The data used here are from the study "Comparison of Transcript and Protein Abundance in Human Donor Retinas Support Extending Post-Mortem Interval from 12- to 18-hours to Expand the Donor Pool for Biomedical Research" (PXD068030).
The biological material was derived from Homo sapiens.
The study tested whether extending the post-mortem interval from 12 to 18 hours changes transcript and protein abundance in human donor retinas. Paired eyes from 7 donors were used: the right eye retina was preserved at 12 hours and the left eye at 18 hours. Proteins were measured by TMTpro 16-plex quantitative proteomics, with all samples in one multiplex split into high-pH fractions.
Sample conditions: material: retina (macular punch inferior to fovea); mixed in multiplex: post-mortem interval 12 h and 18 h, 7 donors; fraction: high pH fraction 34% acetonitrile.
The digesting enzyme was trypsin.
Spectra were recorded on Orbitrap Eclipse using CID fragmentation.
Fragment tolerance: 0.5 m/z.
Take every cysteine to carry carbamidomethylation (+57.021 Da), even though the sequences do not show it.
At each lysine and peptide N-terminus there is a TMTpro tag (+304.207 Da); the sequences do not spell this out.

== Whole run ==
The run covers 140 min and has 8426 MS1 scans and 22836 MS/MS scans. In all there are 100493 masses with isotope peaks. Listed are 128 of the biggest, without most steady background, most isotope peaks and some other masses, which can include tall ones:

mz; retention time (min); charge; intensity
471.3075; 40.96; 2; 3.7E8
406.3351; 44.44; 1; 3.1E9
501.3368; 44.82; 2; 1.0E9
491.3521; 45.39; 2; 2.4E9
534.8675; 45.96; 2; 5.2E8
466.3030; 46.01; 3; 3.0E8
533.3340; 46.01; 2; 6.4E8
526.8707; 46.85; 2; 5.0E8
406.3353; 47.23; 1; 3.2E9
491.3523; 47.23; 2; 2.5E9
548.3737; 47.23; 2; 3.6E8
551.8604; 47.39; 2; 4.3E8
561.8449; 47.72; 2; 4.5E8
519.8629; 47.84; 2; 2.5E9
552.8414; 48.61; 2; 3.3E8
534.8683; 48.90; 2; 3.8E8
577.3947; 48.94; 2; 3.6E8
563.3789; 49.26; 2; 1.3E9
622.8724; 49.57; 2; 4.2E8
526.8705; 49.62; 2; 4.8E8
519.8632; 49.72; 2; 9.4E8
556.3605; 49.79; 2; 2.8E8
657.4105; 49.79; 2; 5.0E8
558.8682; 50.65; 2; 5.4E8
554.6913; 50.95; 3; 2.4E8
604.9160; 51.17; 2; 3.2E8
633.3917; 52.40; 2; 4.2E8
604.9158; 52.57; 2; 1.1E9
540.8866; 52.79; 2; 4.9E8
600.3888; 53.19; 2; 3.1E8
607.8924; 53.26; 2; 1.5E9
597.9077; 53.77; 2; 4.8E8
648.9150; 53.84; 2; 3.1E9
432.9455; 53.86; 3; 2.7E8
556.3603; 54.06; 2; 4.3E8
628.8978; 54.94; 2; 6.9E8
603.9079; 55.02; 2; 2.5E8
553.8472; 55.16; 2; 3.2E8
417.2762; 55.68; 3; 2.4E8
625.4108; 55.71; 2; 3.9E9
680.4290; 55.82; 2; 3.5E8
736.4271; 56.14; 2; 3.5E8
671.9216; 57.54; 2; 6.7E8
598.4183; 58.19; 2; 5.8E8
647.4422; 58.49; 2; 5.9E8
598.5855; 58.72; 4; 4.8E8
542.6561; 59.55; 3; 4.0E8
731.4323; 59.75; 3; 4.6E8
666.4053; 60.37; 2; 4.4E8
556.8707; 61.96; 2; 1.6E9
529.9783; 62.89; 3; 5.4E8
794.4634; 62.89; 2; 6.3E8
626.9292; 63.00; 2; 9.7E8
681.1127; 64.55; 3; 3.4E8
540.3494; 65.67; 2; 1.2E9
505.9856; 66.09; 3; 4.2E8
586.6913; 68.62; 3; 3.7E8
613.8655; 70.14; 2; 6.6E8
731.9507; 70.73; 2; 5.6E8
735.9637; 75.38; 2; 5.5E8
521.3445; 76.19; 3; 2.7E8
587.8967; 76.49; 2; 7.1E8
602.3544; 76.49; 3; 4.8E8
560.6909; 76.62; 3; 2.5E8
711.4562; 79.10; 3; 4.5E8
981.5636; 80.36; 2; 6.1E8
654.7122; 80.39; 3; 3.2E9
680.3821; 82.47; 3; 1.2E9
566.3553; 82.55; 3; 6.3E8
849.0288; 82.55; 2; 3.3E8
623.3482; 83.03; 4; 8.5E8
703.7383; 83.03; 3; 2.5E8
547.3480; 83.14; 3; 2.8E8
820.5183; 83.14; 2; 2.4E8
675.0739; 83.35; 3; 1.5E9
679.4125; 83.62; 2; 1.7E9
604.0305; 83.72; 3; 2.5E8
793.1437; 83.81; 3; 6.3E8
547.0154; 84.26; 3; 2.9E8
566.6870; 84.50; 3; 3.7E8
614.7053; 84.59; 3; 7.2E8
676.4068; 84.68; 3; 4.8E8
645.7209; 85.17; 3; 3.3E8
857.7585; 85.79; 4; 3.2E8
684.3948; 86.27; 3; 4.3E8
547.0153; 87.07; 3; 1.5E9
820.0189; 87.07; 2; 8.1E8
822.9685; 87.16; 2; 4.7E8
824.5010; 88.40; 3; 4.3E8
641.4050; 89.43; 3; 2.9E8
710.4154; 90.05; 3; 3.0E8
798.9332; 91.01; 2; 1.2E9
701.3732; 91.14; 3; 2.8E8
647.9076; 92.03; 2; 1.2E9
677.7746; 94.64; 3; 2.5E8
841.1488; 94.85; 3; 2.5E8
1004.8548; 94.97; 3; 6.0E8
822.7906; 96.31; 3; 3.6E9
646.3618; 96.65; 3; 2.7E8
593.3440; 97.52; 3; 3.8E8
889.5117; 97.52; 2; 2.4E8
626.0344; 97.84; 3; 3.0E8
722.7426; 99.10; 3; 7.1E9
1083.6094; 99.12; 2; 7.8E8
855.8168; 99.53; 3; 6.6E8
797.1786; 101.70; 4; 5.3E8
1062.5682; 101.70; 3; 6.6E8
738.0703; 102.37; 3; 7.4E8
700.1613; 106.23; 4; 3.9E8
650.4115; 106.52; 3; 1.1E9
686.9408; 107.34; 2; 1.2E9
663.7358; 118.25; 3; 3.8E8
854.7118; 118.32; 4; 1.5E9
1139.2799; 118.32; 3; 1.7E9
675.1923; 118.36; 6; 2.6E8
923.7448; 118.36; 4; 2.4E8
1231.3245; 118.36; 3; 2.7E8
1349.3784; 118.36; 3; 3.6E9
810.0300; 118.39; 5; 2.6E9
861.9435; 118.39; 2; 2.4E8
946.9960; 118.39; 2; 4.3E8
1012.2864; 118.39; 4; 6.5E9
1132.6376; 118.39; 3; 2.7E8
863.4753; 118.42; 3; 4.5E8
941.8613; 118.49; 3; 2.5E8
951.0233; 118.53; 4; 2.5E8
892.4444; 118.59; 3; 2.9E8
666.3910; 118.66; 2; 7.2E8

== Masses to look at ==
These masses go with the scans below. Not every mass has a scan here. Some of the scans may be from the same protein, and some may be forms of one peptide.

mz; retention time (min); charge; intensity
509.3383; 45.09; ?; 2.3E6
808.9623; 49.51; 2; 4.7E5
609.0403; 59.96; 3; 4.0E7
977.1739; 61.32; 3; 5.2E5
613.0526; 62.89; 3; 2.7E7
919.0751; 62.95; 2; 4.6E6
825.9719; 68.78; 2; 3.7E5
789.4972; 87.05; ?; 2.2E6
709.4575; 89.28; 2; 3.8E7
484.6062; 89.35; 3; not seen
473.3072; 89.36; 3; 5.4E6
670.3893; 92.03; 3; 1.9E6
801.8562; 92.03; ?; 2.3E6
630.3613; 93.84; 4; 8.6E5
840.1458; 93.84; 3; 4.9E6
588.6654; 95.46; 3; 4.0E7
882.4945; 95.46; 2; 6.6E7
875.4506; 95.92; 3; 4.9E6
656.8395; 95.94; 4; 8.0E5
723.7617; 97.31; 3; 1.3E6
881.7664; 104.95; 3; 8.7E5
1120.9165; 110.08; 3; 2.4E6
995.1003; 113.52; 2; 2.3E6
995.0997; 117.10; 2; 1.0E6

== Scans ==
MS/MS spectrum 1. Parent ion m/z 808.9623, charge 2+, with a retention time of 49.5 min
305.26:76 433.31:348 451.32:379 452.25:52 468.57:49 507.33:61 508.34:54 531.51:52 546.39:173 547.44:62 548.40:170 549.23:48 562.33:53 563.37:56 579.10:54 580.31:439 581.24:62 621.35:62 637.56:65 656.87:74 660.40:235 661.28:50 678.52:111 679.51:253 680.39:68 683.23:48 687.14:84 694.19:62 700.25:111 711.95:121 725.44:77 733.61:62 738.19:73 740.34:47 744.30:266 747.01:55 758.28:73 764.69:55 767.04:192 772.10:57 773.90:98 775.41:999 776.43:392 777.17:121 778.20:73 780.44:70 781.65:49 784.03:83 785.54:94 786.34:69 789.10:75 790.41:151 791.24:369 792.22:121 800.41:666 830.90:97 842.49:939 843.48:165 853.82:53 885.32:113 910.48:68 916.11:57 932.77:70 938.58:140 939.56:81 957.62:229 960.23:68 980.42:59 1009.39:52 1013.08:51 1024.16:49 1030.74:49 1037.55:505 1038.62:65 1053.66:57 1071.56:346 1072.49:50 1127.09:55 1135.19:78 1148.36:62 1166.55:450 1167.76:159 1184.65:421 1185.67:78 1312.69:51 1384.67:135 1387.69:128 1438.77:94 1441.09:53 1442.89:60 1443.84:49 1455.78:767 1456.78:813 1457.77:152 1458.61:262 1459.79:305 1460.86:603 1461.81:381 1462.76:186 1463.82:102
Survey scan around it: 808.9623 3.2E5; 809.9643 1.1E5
Fragment ions: 451.32 = y1+ +K, 580.31 = y2+ +E, 679.51 = y3+ +V, 842.49 = y4+ +Y, 957.62 = y5+ +D, 1071.56 = y6+ +N, 1184.65 = y7+ +I, 433.31 = b1+ +Q, 546.39 = b2+ +I, 660.40 = b3+ +N, 775.41 = b4+ +D, 938.58 = b5+ +Y, 1037.55 = b6+ +V, 1166.55 = b7+ +E, 562.33 = y2-H2O+, 563.37 = y2-NH3+, 910.48 = a5+, 800.41 = precursor-H2O++, 452.25 = y1+ iso1, 547.44 = b2+ iso1, 581.24 = y2+ iso1, 661.28 = b3+ iso1, 680.39 = y3+ iso1, 776.43 = b4+ iso1, 843.48 = y4+ iso1, 939.56 = b5+ iso1, 1038.62 = b6+ iso1, 1072.49 = y6+ iso1, 1185.67 = y7+ iso1
Candidates, best first: {"QINDYVEK": "99%"}
From: Alpha-1-antitrypsin (SERPINA1, P01009)

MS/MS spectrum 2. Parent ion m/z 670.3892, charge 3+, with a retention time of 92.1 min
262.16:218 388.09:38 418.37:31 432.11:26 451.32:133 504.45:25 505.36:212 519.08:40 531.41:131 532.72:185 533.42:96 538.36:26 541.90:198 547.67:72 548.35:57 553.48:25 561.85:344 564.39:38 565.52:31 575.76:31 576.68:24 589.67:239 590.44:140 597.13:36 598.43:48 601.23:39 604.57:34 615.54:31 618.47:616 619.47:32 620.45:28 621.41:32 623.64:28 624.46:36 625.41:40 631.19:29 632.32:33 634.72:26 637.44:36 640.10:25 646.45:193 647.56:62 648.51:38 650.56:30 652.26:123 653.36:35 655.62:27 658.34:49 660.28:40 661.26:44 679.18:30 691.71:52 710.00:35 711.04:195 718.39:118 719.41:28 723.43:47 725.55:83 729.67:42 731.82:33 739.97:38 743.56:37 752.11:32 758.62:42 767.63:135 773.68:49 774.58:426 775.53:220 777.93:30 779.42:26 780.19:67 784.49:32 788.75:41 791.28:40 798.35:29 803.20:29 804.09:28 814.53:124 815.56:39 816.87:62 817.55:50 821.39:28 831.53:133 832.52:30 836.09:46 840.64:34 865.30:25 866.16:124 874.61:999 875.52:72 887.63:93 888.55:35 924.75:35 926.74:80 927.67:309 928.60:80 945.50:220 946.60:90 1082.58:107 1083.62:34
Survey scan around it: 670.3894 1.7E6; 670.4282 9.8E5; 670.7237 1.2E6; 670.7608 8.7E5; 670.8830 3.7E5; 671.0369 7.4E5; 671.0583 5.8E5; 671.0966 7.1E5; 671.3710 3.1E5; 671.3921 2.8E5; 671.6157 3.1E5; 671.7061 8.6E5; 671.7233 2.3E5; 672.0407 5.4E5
Fragment ions: 262.16 = y2+ +SR, 718.39 = y6+, 831.53 = y7+ +I, 945.50 = y8+ +N, 1082.58 = y9+ +H, 541.90 = y9++, 418.37 = b1+ +L, 531.41 = b2+ +L, 814.53 = b4+ +PW, 927.67 = b5+ +L, 646.45 = b8++ +HNI, 711.04 = b9++ +E, 767.63 = b10++ +L, 874.61 = b12++ +VD, 532.72 = b6++ or y9-H2O++, 719.41 = y6+ iso1, 815.56 = b4+ iso1, 832.52 = y7+ iso1, 928.60 = b5+ iso1, 946.60 = y8+ iso1, 1083.62 = y9+ iso1
Candidates, best first: {"LLPWLHNIELVDSR": "99%"}
From: Protein furry homolog (FRY, Q5TBA9)

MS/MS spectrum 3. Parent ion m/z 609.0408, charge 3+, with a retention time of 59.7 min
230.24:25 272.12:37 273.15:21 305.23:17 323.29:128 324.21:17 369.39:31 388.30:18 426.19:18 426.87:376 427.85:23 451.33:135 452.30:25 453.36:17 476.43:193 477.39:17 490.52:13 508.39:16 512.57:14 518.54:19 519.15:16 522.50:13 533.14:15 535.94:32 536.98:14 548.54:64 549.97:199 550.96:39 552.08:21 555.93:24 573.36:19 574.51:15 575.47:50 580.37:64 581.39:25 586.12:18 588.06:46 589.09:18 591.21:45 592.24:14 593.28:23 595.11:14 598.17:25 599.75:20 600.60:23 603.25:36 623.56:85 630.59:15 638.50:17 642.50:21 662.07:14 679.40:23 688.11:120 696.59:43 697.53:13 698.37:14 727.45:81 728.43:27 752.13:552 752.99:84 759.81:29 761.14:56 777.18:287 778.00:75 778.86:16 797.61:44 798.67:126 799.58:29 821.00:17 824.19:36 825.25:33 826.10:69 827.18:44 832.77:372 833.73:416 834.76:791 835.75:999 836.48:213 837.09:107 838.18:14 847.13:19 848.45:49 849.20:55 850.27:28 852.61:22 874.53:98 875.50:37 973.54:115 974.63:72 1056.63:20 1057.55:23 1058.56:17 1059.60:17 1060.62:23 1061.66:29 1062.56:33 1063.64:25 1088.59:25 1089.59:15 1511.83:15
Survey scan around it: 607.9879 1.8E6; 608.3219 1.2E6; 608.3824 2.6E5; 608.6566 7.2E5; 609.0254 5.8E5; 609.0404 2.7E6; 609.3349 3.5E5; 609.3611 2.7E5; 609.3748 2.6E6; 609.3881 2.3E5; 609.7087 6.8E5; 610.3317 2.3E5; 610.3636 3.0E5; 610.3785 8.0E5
Fragment ions: 451.33 = y1+ +K, 580.37 = y2+ +E, 727.45 = y3+ +F, 874.53 = y4+ +F, 973.54 = y5+ +V, 1088.59 = y6+ +D, 369.39 = b1++ +K, 852.61 = b2+ +D, 426.87 = b2++, 476.43 = b3++ +V, 549.97 = b4++ +F, 623.56 = b5++ +F, 688.11 = b6++ +E, 452.30 = y1+ iso1, 581.39 = y2+ iso1, 728.43 = y3+ iso1, 875.50 = y4+ iso1, 974.63 = y5+ iso1, 1089.59 = y6+ iso1
Candidates, best first: {"KDVFFEK": "99%"}
From: Guanine nucleotide-binding protein G(t) subunit alpha-1 (GNAT1, P11488)

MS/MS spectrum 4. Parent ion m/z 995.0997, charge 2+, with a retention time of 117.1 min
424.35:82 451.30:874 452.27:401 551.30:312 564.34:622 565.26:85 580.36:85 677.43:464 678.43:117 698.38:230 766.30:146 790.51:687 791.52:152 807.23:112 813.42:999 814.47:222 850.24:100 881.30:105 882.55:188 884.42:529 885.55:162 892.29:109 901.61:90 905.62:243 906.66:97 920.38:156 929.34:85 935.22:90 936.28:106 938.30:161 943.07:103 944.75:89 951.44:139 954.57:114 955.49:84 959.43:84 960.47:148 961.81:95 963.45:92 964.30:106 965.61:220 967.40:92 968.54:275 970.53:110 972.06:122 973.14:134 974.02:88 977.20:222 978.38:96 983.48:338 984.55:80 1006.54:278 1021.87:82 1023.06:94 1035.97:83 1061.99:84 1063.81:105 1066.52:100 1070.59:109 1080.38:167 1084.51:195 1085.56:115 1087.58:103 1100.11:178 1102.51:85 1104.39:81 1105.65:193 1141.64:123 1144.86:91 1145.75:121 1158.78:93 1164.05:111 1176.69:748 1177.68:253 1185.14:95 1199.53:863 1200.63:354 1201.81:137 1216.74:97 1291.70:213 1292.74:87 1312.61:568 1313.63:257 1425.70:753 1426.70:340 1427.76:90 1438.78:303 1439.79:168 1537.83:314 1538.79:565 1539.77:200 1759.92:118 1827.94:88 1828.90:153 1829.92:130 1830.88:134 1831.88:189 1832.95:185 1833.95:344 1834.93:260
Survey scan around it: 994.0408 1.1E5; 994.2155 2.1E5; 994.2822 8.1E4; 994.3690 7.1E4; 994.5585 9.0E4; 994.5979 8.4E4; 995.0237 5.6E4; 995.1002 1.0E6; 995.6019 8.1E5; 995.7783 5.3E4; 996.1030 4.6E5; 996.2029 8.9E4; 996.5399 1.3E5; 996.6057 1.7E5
Fragment ions: 451.30 = y1+ +K, 564.34 = y2+ +I, 677.43 = y3+ +I, 790.51 = y4+ +I, 905.62 = y5+ +D, 1006.54 = y6+ +T, 1105.65 = y7+ +V, 1176.69 = y8+ +A, 1291.70 = y9+ +D, 1438.78 = y10+ +F, 1537.83 = y11+ +V, 551.30 = b2+ +FV, 698.38 = b3+ +F, 813.42 = b4+ +D, 884.42 = b5+ +A, 983.48 = b6+ +V, 1084.51 = b7+ +T, 1199.53 = b8+ +D, 1312.61 = b9+ +I, 1425.70 = b10+ +I, 1538.79 = b11+ +I, 1066.52 = b7-H2O+, 565.26 = y2+ iso1, 678.43 = y3+ iso1, 791.52 = y4+ iso1, 814.47 = b4+ iso1, 885.55 = b5+ iso1, 906.66 = y5+ iso1, 984.55 = b6+ iso1, 1085.56 = b7+ iso1, 1177.68 = y8+ iso1, 1200.63 = b8+ iso1, 1292.74 = y9+ iso1, 1313.63 = b9+ iso1, 1426.70 = b10+ iso1, 1439.79 = y10+ iso1, 1539.77 = b11+ iso1
Candidates, best first: {"FVFDAVTDIIIK": "99%"}
From: Guanine nucleotide-binding protein G(t) subunit alpha-1 (GNAT1, P11488) (or a close relative)

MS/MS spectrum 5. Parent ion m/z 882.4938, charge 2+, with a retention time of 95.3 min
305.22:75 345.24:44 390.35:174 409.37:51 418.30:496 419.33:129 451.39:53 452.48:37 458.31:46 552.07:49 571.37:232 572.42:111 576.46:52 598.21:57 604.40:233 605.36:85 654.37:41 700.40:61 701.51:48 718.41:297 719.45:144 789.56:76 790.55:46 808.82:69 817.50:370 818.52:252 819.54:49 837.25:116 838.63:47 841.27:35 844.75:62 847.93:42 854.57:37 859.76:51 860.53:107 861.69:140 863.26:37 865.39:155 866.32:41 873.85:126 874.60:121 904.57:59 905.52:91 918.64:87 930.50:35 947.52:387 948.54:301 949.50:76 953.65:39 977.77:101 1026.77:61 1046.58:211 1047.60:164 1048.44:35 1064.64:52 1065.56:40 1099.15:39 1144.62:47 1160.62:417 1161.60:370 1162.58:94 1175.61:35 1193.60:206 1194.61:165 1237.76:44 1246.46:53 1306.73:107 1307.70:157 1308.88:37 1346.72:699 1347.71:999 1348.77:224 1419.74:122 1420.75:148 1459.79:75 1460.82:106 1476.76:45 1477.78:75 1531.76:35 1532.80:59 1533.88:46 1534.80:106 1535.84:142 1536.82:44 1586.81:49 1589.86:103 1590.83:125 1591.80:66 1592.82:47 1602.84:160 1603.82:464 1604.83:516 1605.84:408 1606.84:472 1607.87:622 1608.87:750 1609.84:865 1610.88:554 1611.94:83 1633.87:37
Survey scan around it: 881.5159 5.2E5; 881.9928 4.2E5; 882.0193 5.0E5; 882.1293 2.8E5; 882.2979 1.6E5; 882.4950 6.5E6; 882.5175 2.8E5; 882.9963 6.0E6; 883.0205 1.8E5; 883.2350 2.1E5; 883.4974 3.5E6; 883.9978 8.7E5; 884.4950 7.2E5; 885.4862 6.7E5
Fragment ions: 345.24 = y3+ +GIR, 458.31 = y4+ +L, 571.37 = y5+ +L, 860.53 = y7+ +CE, 947.52 = y8+ +S, 1046.58 = y9+ +V, 1160.62 = y10+ +N, 1346.72 = y11+ +W, 418.30 = b1+ +L, 604.40 = b2+ +W, 718.41 = b3+ +N, 817.50 = b4+ +V, 904.57 = b5+ +S, 1064.64 = b6+ +C, 1193.60 = b7+ +E, 1306.73 = b8+ +L, 1419.74 = b9+ +L, 1476.76 = b10+ +G, 1589.86 = b11+ +I, 930.50 = y8-NH3+, 1175.61 = b7-H2O+, 1459.79 = b10-NH3+, 390.35 = a1+, 576.46 = a2+, 789.56 = a4+, 419.33 = b1+ iso1, 572.42 = y5+ iso1, 605.36 = b2+ iso1, 719.45 = b3+ iso1, 818.52 = b4+ iso1, 948.54 = y8+ iso1, 1047.60 = y9+ iso1, 1065.56 = b6+ iso1, 1161.60 = y10+ iso1, 1194.61 = b7+ iso1, 1590.83 = b11+ iso1
Candidates, best first: {"LWNVSCELLGIR": "99%"}
From: Retinol dehydrogenase 12 (RDH12, Q96NR8)

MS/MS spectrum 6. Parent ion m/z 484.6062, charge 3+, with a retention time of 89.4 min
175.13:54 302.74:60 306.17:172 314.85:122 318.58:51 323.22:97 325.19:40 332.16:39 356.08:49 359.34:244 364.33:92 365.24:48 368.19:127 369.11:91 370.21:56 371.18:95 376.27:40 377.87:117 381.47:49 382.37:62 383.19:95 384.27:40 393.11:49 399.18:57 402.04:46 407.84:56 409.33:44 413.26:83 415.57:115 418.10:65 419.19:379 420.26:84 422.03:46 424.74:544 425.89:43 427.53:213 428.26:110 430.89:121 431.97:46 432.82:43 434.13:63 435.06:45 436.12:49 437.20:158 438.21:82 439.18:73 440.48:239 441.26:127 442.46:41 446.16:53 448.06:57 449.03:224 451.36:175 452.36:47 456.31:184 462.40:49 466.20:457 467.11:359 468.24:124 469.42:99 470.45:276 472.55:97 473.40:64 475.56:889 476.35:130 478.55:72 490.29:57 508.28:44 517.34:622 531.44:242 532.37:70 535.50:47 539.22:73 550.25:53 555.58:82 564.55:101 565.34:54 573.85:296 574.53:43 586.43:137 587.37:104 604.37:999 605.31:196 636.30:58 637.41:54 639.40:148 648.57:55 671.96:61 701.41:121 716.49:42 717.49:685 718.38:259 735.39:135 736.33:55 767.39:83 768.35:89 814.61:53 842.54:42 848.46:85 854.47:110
Fragment ions: 175.13 = y1+ +R, 306.17 = y2+ +M, 419.19 = y3+ +L, 490.29 = y4+ +A, 735.39 = y6+ +MN, 368.19 = y6++, 376.27 = b1+ +A, 717.49 = b4+ +IDL, 517.34 = b7++ +MNA, 573.85 = b8++ +L, 639.40 = b9++ +M, 424.74 = y7++ or b5++, 604.37 = y5+ or b3+, 848.46 = y7+ or b5+, 420.26 = y3+ iso1, 718.38 = b4+ iso1, 736.33 = y6+ iso1
Candidates, best first: {"AIDLMNALMR": "99%"}
From: Spermatid perinuclear RNA-binding protein (STRBP, Q96SI9)

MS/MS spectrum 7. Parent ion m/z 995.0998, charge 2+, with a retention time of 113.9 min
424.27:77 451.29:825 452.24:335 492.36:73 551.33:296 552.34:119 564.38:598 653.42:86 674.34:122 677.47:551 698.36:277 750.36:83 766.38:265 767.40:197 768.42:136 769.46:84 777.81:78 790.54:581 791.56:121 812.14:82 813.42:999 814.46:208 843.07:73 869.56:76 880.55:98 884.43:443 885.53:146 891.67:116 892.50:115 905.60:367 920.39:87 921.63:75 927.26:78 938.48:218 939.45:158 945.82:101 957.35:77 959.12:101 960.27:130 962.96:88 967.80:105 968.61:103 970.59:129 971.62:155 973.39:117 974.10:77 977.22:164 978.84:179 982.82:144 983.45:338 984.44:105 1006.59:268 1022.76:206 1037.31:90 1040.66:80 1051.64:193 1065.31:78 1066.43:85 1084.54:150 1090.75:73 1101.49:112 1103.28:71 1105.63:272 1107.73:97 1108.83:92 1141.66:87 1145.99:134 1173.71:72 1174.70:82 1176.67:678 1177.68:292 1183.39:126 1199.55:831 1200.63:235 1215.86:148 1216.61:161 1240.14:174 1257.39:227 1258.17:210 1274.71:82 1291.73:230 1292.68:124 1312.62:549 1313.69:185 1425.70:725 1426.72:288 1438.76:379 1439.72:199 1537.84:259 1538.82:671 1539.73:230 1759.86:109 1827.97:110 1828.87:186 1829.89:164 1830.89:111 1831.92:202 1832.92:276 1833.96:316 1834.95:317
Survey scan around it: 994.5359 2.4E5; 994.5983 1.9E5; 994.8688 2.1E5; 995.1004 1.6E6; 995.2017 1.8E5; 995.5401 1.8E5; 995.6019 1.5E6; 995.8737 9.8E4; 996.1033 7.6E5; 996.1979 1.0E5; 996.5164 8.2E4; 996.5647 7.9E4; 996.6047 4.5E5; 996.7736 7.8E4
Same precursor as scan 4, but 3 min earlier. Recurring here: scan 4's y4+, y5+, y6+, y7+, y8+, y9+, y10+ and y11+.
Fragment ions: 451.29 = y1+ +K, 564.38 = y2+ +I, 677.47 = y3+ +I, 790.54 = y4+ +I, 905.60 = y5+ +D, 1006.59 = y6+ +T, 1105.63 = y7+ +V, 1176.67 = y8+ +A, 1291.73 = y9+ +D, 1438.76 = y10+ +F, 1537.84 = y11+ +V, 551.33 = b2+ +FV, 698.36 = b3+ +F, 813.42 = b4+ +D, 884.43 = b5+ +A, 983.45 = b6+ +V, 1084.54 = b7+ +T, 1199.55 = b8+ +D, 1312.62 = b9+ +I, 1425.70 = b10+ +I, 1538.82 = b11+ +I, 1274.71 = y9-NH3+, 424.27 = a1+, 552.34 = b2+ iso1, 791.56 = y4+ iso1, 814.46 = b4+ iso1, 885.53 = b5+ iso1, 984.44 = b6+ iso1, 1177.68 = y8+ iso1, 1200.63 = b8+ iso1, 1292.68 = y9+ iso1, 1313.69 = b9+ iso1, 1426.72 = b10+ iso1, 1439.72 = y10+ iso1, 1539.73 = b11+ iso1
Candidates, best first: {"FVFDAVTDIIIK": "99%"}
From: Guanine nucleotide-binding protein G(t) subunit alpha-1 (GNAT1, P11488) (or a close relative)

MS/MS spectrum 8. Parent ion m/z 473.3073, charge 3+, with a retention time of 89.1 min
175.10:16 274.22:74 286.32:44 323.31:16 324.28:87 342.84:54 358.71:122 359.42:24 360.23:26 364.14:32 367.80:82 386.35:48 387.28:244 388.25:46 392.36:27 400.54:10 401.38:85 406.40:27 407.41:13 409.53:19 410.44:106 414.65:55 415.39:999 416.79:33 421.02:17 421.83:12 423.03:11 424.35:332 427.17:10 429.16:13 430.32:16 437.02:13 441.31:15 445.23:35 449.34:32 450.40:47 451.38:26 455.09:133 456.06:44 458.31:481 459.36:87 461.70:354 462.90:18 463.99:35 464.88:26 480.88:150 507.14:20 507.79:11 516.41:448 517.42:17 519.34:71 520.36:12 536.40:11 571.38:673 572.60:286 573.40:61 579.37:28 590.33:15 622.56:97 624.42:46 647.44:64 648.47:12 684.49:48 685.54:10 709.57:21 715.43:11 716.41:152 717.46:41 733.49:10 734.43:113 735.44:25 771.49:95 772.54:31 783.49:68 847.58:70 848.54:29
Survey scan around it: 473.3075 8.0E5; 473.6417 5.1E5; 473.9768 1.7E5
Fragment ions: 274.22 = y2+ +VR, 387.28 = y3+ +I, 458.31 = y4+ +A, 571.38 = y5+ +L, 286.32 = y5++, 684.49 = y6+ +I, 342.84 = y6++, 771.49 = y7+ +S, 386.35 = y7++, 450.40 = y8++ +Q, 406.40 = b1+ +T, 519.34 = b2+ +L, 647.44 = b3+ +Q, 324.28 = b3++, 734.43 = b4+ +S, 367.80 = b4++, 847.58 = b5+ +I, 424.35 = b5++, 480.88 = b6++ +L, 516.41 = b7++ +A, 622.56 = b9++ +IV, 716.41 = b4-H2O+, 415.39 = b5-H2O++, 388.25 = y3+ iso1, 459.36 = y4+ iso1, 520.36 = b2+ iso1, 648.47 = b3+ iso1, 685.54 = y6+ iso1, 735.44 = b4+ iso1, 772.54 = y7+ iso1, 848.54 = b5+ iso1
Candidates, best first: {"TLQSILAIVR": "99%"}
From: Guanine nucleotide-binding protein G(t) subunit alpha-1 (GNAT1, P11488)

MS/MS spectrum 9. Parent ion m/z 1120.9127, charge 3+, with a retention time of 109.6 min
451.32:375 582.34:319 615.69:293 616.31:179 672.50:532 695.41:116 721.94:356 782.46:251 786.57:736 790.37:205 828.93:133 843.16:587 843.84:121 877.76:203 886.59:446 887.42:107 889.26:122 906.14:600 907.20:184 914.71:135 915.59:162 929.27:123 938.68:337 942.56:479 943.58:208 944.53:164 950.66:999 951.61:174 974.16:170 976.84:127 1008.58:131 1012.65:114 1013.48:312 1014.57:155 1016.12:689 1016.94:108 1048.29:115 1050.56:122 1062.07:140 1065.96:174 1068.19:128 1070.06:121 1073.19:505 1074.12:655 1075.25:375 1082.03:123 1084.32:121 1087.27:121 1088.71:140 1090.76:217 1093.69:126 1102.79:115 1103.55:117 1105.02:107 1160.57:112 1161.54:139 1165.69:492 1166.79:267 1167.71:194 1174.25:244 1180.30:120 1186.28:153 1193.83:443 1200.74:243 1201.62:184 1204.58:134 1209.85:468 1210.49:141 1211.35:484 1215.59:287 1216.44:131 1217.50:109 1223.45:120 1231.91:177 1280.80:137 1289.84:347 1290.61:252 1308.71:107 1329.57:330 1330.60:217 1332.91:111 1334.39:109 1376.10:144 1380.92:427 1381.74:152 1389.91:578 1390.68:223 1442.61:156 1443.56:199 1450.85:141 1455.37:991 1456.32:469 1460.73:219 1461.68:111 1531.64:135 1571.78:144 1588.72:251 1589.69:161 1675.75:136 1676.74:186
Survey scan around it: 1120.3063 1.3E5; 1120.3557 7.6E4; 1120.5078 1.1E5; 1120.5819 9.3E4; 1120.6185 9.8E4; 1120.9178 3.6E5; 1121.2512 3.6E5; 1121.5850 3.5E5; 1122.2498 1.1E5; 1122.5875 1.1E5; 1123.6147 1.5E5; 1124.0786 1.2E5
Fragment ions: 451.32 = y1+ +K, 582.34 = y2+ +M, 695.41 = y3+ +L, 782.46 = y4+ +S, 942.56 = y5+ +C, 1013.48 = y6+ +A, 1215.59 = y8+ +TT, 1676.74 = y13+, 1065.96 = y17++, 1455.37 = y25++, 672.50 = b10++, 1442.61 = b11+ +V, 721.94 = b11++, 786.57 = b12++ +E, 843.16 = b13++ +L, 886.59 = b14++ +S, 950.66 = b16++ +GA, 1016.12 = b17++ +M, 1210.49 = b21++, 906.14 = b15-H2O++, 1165.69 = b20-H2O++, 1571.78 = b12+ or y12-H2O+, 943.58 = y5+ iso1, 1014.57 = y6+ iso1, 1216.44 = y8+ iso1
Candidates, best first: {"FEALAAHDALVELSGAMN(deam)TTACSLMK": "55%", "FEALAAHDALVELSGAMNTTACSLMK selected as M+1": "40%"}
Deamidation and a 13C precursor both add about 1 Da.
From: Fumarate hydratase, mitochondrial (FH, P07954)

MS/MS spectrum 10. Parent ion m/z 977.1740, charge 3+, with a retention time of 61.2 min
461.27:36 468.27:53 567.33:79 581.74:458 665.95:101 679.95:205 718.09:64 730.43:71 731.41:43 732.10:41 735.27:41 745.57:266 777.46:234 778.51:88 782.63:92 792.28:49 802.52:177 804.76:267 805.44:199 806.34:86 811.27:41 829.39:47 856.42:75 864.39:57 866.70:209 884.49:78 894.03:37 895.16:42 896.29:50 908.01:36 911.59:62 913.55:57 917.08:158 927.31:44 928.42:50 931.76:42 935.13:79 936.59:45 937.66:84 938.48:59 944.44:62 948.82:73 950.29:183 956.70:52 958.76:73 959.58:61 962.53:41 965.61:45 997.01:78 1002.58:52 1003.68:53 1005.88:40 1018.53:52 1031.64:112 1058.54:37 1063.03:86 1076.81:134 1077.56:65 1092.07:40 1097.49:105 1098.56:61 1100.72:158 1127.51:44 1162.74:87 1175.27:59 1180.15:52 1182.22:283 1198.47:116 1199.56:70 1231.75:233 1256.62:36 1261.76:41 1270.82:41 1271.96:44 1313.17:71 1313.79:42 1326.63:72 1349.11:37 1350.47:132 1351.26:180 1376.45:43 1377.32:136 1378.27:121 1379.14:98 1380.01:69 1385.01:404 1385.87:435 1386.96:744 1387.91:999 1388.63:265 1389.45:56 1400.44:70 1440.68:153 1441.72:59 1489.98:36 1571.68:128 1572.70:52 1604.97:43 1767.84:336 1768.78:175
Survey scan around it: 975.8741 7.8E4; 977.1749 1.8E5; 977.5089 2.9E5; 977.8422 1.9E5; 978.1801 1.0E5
Fragment ions: 777.46 = y6+, 937.66 = y7+ +C, 1097.49 = y8+ +C, 1198.47 = y9+ +T, 1326.63 = y10+ +Q, 1440.68 = y11+ +N, 1571.68 = y12+ +M, 1767.84 = y14+ +PV, 884.49 = y14++, 1100.72 = y15++ +K, 1182.22 = y16++ +Y, 468.27 = b1+ +Y, 567.33 = b2+ +V, 730.43 = b3+ +Y, 1162.74 = b4+ +K, 581.74 = b4++, 679.95 = b6++ +PV, 1489.98 = b7+ +M, 745.57 = b7++, 802.52 = b8++ +N, 866.70 = b9++ +Q, 917.08 = b10++ +T, 1231.75 = y17++ or a5+, 731.41 = b3+ iso1, 778.51 = y6+ iso1, 938.48 = y7+ iso1, 1098.56 = y8+ iso1, 1199.56 = y9+ iso1, 1441.72 = y11+ iso1, 1572.70 = y12+ iso1, 1768.78 = y14+ iso1
Candidates, best first: {"YVYKPVMNQTCCPQYTIR": "99%"}
From: Arginyl-tRNA--protein transferase 1 (ATE1, O95260)

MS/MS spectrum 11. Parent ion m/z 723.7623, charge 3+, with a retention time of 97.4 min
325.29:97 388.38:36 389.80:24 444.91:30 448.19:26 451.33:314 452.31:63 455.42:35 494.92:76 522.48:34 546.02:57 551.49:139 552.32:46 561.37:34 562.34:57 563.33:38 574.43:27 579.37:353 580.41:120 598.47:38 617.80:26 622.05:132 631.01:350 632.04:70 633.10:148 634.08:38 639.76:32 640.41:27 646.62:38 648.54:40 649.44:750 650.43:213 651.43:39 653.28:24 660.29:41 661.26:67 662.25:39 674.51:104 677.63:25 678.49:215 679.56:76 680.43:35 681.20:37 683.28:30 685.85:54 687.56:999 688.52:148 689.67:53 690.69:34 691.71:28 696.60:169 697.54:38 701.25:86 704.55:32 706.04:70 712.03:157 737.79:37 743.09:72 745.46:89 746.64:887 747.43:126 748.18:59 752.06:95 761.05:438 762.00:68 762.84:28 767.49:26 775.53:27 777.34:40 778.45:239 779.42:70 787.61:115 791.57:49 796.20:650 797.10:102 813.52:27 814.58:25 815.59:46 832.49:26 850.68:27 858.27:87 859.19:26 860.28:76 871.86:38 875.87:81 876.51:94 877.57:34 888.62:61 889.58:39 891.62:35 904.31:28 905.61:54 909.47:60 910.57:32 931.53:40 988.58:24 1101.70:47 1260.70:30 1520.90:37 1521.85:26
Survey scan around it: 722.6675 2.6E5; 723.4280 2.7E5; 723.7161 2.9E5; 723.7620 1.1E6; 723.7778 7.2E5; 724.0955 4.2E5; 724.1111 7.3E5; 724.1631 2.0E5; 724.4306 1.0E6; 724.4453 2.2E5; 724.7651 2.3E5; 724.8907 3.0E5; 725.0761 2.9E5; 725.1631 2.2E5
Fragment ions: 451.33 = y1+ +K, 649.44 = y3+ +PT, 325.29 = y3++, 778.45 = y4+ +E, 891.62 = y5+ +L, 876.51 = y13++, 775.53 = b4+, 888.62 = b5+ +I, 696.60 = b10++, 1520.90 = b11+ +E, 761.05 = b11++, 745.46 = y11-H2O++, 631.01 = b9-H2O++, 687.56 = b10-H2O++, 752.06 = b11-H2O++, 452.31 = y1+ iso1, 650.43 = y3+ iso1, 779.42 = y4+ iso1, 889.58 = b5+ iso1, 1521.85 = b11+ iso1
Candidates, best first: {"LLMLIDSSTLEPTK": "99%"}
From: Serine-protein kinase ATM (ATM, Q13315)

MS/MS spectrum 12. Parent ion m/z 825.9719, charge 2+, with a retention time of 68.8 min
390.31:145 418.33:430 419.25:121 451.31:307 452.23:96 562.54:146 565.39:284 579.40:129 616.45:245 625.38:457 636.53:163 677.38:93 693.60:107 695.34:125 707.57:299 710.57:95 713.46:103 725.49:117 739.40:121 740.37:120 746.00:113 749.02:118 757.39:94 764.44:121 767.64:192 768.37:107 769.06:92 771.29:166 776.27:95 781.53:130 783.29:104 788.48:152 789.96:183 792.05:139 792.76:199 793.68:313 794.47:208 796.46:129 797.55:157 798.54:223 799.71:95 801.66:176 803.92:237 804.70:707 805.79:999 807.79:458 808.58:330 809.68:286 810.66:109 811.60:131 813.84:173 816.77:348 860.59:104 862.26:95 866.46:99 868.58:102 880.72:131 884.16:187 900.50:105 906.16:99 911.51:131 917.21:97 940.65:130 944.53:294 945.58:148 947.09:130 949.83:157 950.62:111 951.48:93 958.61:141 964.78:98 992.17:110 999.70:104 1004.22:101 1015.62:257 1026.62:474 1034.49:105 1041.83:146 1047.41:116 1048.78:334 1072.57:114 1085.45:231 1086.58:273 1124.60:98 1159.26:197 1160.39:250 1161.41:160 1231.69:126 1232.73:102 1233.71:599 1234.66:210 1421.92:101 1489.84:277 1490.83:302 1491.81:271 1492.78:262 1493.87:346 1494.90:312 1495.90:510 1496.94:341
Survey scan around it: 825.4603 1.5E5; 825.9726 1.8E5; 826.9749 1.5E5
Fragment ions: 451.31 = y1+ +K, 625.38 = y3+ +SS, 944.53 = y6+ +GFD, 1015.62 = y7+ +A, 1086.58 = y8+ +A, 1233.71 = y9+ +F, 418.33 = b1+ +I, 565.39 = b2+ +F, 636.53 = b3+ +A, 707.57 = b4+ +A, 764.44 = b5+ +G, 911.51 = b6+ +F, 1026.62 = b7+ +D, 390.31 = a1+, 816.77 = precursor-H2O++, 419.25 = b1+ iso1, 452.23 = y1+ iso1, 945.58 = y6+ iso1, 1234.66 = y9+ iso1
Candidates, best first: {"IFAAGFDSSK": "99%"}
From: E3 ubiquitin-protein ligase pellino homolog 2 (PELI2, Q9HAT8)

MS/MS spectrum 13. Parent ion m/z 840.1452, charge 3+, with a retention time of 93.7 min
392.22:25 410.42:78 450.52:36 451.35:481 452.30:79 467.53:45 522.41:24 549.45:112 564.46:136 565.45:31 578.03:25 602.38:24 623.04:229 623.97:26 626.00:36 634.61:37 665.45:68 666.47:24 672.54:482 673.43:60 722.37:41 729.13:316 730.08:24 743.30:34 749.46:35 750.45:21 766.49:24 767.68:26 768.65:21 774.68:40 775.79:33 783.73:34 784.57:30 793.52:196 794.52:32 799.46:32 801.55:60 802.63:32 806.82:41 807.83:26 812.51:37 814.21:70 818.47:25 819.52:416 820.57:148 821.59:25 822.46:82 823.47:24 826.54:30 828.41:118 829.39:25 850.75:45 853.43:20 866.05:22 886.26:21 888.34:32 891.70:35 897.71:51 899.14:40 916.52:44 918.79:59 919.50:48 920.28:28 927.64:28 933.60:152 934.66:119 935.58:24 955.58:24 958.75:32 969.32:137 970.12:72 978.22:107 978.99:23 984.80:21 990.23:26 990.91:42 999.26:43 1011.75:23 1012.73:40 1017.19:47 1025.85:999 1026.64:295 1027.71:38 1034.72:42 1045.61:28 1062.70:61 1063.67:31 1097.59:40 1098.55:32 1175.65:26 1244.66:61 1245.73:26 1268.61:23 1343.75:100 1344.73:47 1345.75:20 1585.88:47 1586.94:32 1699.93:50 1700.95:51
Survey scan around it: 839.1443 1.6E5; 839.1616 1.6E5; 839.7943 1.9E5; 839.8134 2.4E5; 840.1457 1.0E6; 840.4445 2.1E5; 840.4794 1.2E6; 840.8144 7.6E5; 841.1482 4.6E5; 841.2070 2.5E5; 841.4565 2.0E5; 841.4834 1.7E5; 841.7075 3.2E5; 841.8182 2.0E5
Fragment ions: 451.35 = y1+ +K, 564.46 = y2+ +I, 665.45 = y3+ +T, 819.52 = y5+ +PG, 933.60 = y6+ +N, 1062.70 = y7+ +E, 1175.65 = y8+ +L, 392.22 = b1+ +S, 602.38 = b3+ +PL, 749.46 = b4+ +F, 1097.59 = b7+ +GQY, 549.45 = b7++, 1244.66 = b8+ +F, 623.04 = b8++, 1343.75 = b9+ +V, 672.54 = b9++, 729.13 = b10++ +L, 1585.88 = b11+ +E, 1699.93 = b12+ +N, 978.22 = b15++ +PGT, 801.55 = y5-H2O+, 1045.61 = y7-NH3+, 969.32 = b15-H2O++, 1025.85 = b16-H2O++, 452.30 = y1+ iso1, 565.45 = y2+ iso1, 666.47 = y3+ iso1, 750.45 = b4+ iso1, 802.63 = y5-H2O+ iso1, 820.57 = y5+ iso1, 1063.67 = y7+ iso1, 1098.55 = b7+ iso1, 1245.73 = b8+ iso1, 1344.73 = b9+ iso1, 1586.94 = b11+ iso1, 1700.95 = b12+ iso1
Candidates, best first: {"SPLFGQYFVLENPGTIK": "99%"}
From: Mitochondrial amidoxime-reducing component 1 (MTARC1, Q5VT66)

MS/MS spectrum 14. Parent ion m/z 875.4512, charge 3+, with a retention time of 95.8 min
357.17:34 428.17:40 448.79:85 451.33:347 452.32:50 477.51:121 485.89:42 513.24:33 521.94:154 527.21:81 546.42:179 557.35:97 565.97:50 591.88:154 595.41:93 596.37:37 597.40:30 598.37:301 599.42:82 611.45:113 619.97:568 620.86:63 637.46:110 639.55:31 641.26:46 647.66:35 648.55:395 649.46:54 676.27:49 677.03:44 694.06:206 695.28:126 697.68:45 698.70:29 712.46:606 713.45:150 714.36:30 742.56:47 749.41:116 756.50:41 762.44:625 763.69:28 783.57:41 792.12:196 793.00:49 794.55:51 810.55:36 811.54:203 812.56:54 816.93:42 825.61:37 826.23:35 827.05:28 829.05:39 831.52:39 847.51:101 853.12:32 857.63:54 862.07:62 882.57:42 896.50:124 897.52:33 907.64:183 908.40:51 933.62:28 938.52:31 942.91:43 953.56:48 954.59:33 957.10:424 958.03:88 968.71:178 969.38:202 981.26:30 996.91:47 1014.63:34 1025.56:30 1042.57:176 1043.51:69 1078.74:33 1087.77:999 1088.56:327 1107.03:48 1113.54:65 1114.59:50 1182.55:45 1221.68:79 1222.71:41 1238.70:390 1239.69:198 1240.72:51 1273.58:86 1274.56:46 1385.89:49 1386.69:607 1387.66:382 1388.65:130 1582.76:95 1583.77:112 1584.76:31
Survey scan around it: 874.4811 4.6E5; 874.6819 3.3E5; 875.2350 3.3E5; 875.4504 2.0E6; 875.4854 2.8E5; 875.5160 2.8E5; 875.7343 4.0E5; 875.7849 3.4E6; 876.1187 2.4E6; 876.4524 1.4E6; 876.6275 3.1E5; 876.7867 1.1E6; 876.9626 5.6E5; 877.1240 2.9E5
Fragment ions: 451.33 = y1+ +K, 598.37 = y2+ +F, 712.46 = y3+ +N, 811.54 = y4+ +V, 882.57 = y5+ +A, 1042.57 = y6+ +C, 521.94 = y6++, 1238.70 = y8+ +PV, 619.97 = y8++, 756.50 = y10++ +CL, 938.52 = y13++ +FGC, 749.41 = b4+, 896.50 = b5+ +F, 448.79 = b5++, 953.56 = b6+ +G, 477.51 = b6++, 1113.54 = b7+ +C, 557.35 = b7++, 1273.58 = b8+ +C, 637.46 = b8++, 1386.69 = b9+ +L, 694.06 = b9++, 742.56 = b10++ +P, 1582.76 = b11+ +V, 792.12 = b11++, 907.64 = b13++ +CA, 957.10 = b14++ +V, 1087.77 = b16++ +NF, 1025.56 = y6-NH3+, 1221.68 = y8-NH3+, 452.32 = y1+ iso1, 599.42 = y2+ iso1, 713.45 = y3+ iso1, 812.56 = y4+ iso1, 897.52 = b5+ iso1, 954.59 = b6+ iso1, 1043.51 = y6+ iso1, 1114.59 = b7+ iso1, 1222.71 = y8-NH3+ iso1, 1239.69 = y8+ iso1, 1274.56 = b8+ iso1, 1387.66 = b9+ iso1, 1583.77 = b11+ iso1
Candidates, best first: {"VVDMFGCCLPVCAVNFK": "99%"}
From: Chitobiosyldiphosphodolichol beta-mannosyltransferase (ALG1, Q9BT22)

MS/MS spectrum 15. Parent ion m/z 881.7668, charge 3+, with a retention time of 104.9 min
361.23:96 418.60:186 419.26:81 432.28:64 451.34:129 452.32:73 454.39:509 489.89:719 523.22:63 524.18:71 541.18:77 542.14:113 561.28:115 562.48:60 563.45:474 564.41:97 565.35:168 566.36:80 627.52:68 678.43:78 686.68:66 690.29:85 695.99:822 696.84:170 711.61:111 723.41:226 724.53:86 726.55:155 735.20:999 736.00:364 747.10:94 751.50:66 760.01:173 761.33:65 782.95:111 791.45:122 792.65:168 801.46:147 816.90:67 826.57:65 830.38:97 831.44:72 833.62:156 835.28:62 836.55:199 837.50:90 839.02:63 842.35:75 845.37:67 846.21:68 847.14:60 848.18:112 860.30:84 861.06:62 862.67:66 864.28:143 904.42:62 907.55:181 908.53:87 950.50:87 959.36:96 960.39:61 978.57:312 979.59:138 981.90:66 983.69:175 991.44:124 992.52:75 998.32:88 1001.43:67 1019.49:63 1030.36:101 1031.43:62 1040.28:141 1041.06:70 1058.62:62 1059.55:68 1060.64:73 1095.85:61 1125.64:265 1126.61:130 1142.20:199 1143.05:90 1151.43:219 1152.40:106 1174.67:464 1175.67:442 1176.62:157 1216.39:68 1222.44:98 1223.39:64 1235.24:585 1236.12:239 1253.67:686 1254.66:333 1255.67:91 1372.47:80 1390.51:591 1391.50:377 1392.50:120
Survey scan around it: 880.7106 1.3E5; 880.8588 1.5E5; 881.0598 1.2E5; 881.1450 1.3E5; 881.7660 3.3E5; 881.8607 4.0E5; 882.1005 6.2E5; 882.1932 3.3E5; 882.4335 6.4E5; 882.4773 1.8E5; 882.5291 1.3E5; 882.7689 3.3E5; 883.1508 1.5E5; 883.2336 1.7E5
Fragment ions: 361.23 = y2+ +WR, 432.28 = y3+ +A, 561.28 = y4+ +E, 690.29 = y5+ +E, 761.33 = y6+ +A, 991.44 = y8+ +DD, 1151.43 = y9+ +C, 1222.44 = y10+ +A, 1390.51 = y12+ +PA, 695.99 = y12++, 760.01 = y13++ +Q, 833.62 = y14++ +F, 904.42 = y16++ +AA, 723.41 = b4+, 836.55 = b5+ +L, 907.55 = b6+ +A, 454.39 = b6++, 978.57 = b7+ +A, 489.89 = b7++, 1125.64 = b8+ +F, 563.45 = b8++, 1253.67 = b9+ +Q, 711.61 = b11++ +PA, 747.10 = b12++ +A, 1142.20 = b19++, 1235.24 = b20++ +W, 724.53 = b4+ iso1, 837.50 = b5+ iso1, 908.53 = b6+ iso1, 979.59 = b7+ iso1, 992.52 = y8+ iso1, 1126.61 = b8+ iso1, 1152.40 = y9+ iso1, 1223.39 = y10+ iso1, 1254.66 = b9+ iso1, 1391.50 = y12+ iso1
Candidates, best first: {"FSAILAAFQPAACDDAEEAWR": "99%"}
From: Protein furry homolog (FRY, Q5TBA9)

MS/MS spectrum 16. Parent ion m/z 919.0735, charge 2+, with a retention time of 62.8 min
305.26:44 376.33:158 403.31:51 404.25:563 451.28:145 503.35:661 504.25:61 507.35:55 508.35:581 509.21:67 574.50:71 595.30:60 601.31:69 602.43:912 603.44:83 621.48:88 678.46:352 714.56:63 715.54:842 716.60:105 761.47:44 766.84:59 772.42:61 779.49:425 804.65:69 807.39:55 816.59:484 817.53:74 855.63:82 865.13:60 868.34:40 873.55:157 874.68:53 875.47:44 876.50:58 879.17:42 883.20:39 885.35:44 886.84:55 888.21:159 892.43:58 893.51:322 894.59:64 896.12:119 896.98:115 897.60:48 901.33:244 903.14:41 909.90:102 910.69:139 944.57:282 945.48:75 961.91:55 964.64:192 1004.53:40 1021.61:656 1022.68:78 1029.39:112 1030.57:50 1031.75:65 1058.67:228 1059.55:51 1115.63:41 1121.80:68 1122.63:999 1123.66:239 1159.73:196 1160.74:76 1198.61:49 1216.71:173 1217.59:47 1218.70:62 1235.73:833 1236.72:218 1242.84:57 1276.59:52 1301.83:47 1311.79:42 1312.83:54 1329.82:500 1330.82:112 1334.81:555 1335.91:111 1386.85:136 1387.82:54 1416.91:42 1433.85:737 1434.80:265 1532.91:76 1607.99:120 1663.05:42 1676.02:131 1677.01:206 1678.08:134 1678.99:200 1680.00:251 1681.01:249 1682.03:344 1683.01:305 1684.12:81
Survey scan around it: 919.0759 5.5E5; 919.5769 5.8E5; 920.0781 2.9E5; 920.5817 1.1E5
Fragment ions: 451.28 = y1+ +K, 508.35 = y2+ +G, 621.48 = y3+ +I, 678.46 = y4+ +G, 779.49 = y5+ +T, 893.51 = y6+ +N, 964.64 = y7+ +A, 1021.61 = y8+ +G, 1122.63 = y9+ +T, 1235.73 = y10+ +I, 1334.81 = y11+ +V, 1433.85 = y12+ +V, 404.25 = b1+ +V, 503.35 = b2+ +V, 602.43 = b3+ +V, 715.54 = b4+ +I, 816.59 = b5+ +T, 873.55 = b6+ +G, 944.57 = b7+ +A, 1058.67 = b8+ +N, 1159.73 = b9+ +T, 1216.71 = b10+ +G, 1329.82 = b11+ +I, 1386.85 = b12+ +G, 761.47 = y5-H2O+, 876.50 = y6-NH3+, 1004.53 = y8-NH3+, 1218.70 = y10-NH3+, 1416.91 = y12-NH3+, 855.63 = b6-H2O+, 1311.79 = b11-H2O+, 1312.83 = b11-NH3+, 376.33 = a1+, 574.50 = a3+, 1301.83 = a11+, 909.90 = precursor-H2O++, 504.25 = b2+ iso1, 509.21 = y2+ iso1, 716.60 = b4+ iso1, 817.53 = b5+ iso1, 874.68 = b6+ iso1, 894.59 = y6+ iso1, 945.48 = b7+ iso1, 1022.68 = y8+ iso1, 1059.55 = b8+ iso1, 1123.66 = y9+ iso1, 1160.74 = b9+ iso1, 1217.59 = b10+ iso1, 1236.72 = y10+ iso1, 1330.82 = b11+ iso1, 1335.91 = y11+ iso1, 1387.82 = b12+ iso1, 1434.80 = y12+ iso1
Candidates, best first: {"VVVITGANTGIGK": "99%"}
From: Retinol dehydrogenase 12 (RDH12, Q96NR8)

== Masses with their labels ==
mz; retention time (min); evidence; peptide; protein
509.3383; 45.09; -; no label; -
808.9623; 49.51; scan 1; QINDYVEK; SERPINA1
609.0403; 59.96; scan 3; KDVFFEK; GNAT1
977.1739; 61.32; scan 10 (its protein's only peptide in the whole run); YVYKPVMNQTCCPQYTIR; ATE1 (rests on one peptide)
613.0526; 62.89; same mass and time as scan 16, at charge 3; VVVITGANTGIGK; RDH12
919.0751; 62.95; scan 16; VVVITGANTGIGK; RDH12
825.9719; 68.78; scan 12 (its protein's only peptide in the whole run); IFAAGFDSSK; PELI2 (rests on one peptide)
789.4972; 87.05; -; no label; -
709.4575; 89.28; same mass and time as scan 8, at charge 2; TLQSILAIVR; GNAT1
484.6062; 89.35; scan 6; AIDLMNALMR; STRBP
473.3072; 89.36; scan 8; TLQSILAIVR; GNAT1
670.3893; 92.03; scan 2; LLPWLHNIELVDSR; FRY
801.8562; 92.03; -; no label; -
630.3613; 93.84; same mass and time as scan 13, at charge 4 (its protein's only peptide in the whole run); SPLFGQYFVLENPGTIK; MTARC1 (rests on one peptide)
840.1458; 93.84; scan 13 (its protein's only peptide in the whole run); SPLFGQYFVLENPGTIK; MTARC1 (rests on one peptide)
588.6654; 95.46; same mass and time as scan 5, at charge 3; LWNVSCELLGIR; RDH12
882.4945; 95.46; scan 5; LWNVSCELLGIR; RDH12
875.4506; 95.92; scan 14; VVDMFGCCLPVCAVNFK; ALG1
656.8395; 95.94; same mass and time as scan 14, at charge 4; VVDMFGCCLPVCAVNFK; ALG1
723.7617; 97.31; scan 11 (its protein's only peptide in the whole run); LLMLIDSSTLEPTK; ATM (rests on one peptide)
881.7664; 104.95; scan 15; FSAILAAFQPAACDDAEEAWR; FRY
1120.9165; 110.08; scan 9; FEALAAHDALVELSGAMN(deam)TTACSLMK (uncertain); FH
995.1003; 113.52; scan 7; FVFDAVTDIIIK; GNAT1 (or a close relative)
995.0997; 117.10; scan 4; FVFDAVTDIIIK; GNAT1 (or a close relative)

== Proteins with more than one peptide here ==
- Scans 2 and 15: 2 peptides of Protein furry homolog (FRY, Q5TBA9). These scans cover residues 1360-1373 and 2665-2685 of its 3013 residues.
- Scans 3, 4, 7 and 8: 3 peptides of Guanine nucleotide-binding protein G(t) subunit alpha-1 (GNAT1, P11488). These scans cover residues 73-82, 267-273 and 330-341 of its 350 residues. 1 of the peptides could also come from a close relative.
- Scans 5 and 16: 2 peptides of Retinol dehydrogenase 12 (RDH12, Q96NR8). These scans cover residues 41-53 and 303-314 of its 316 residues.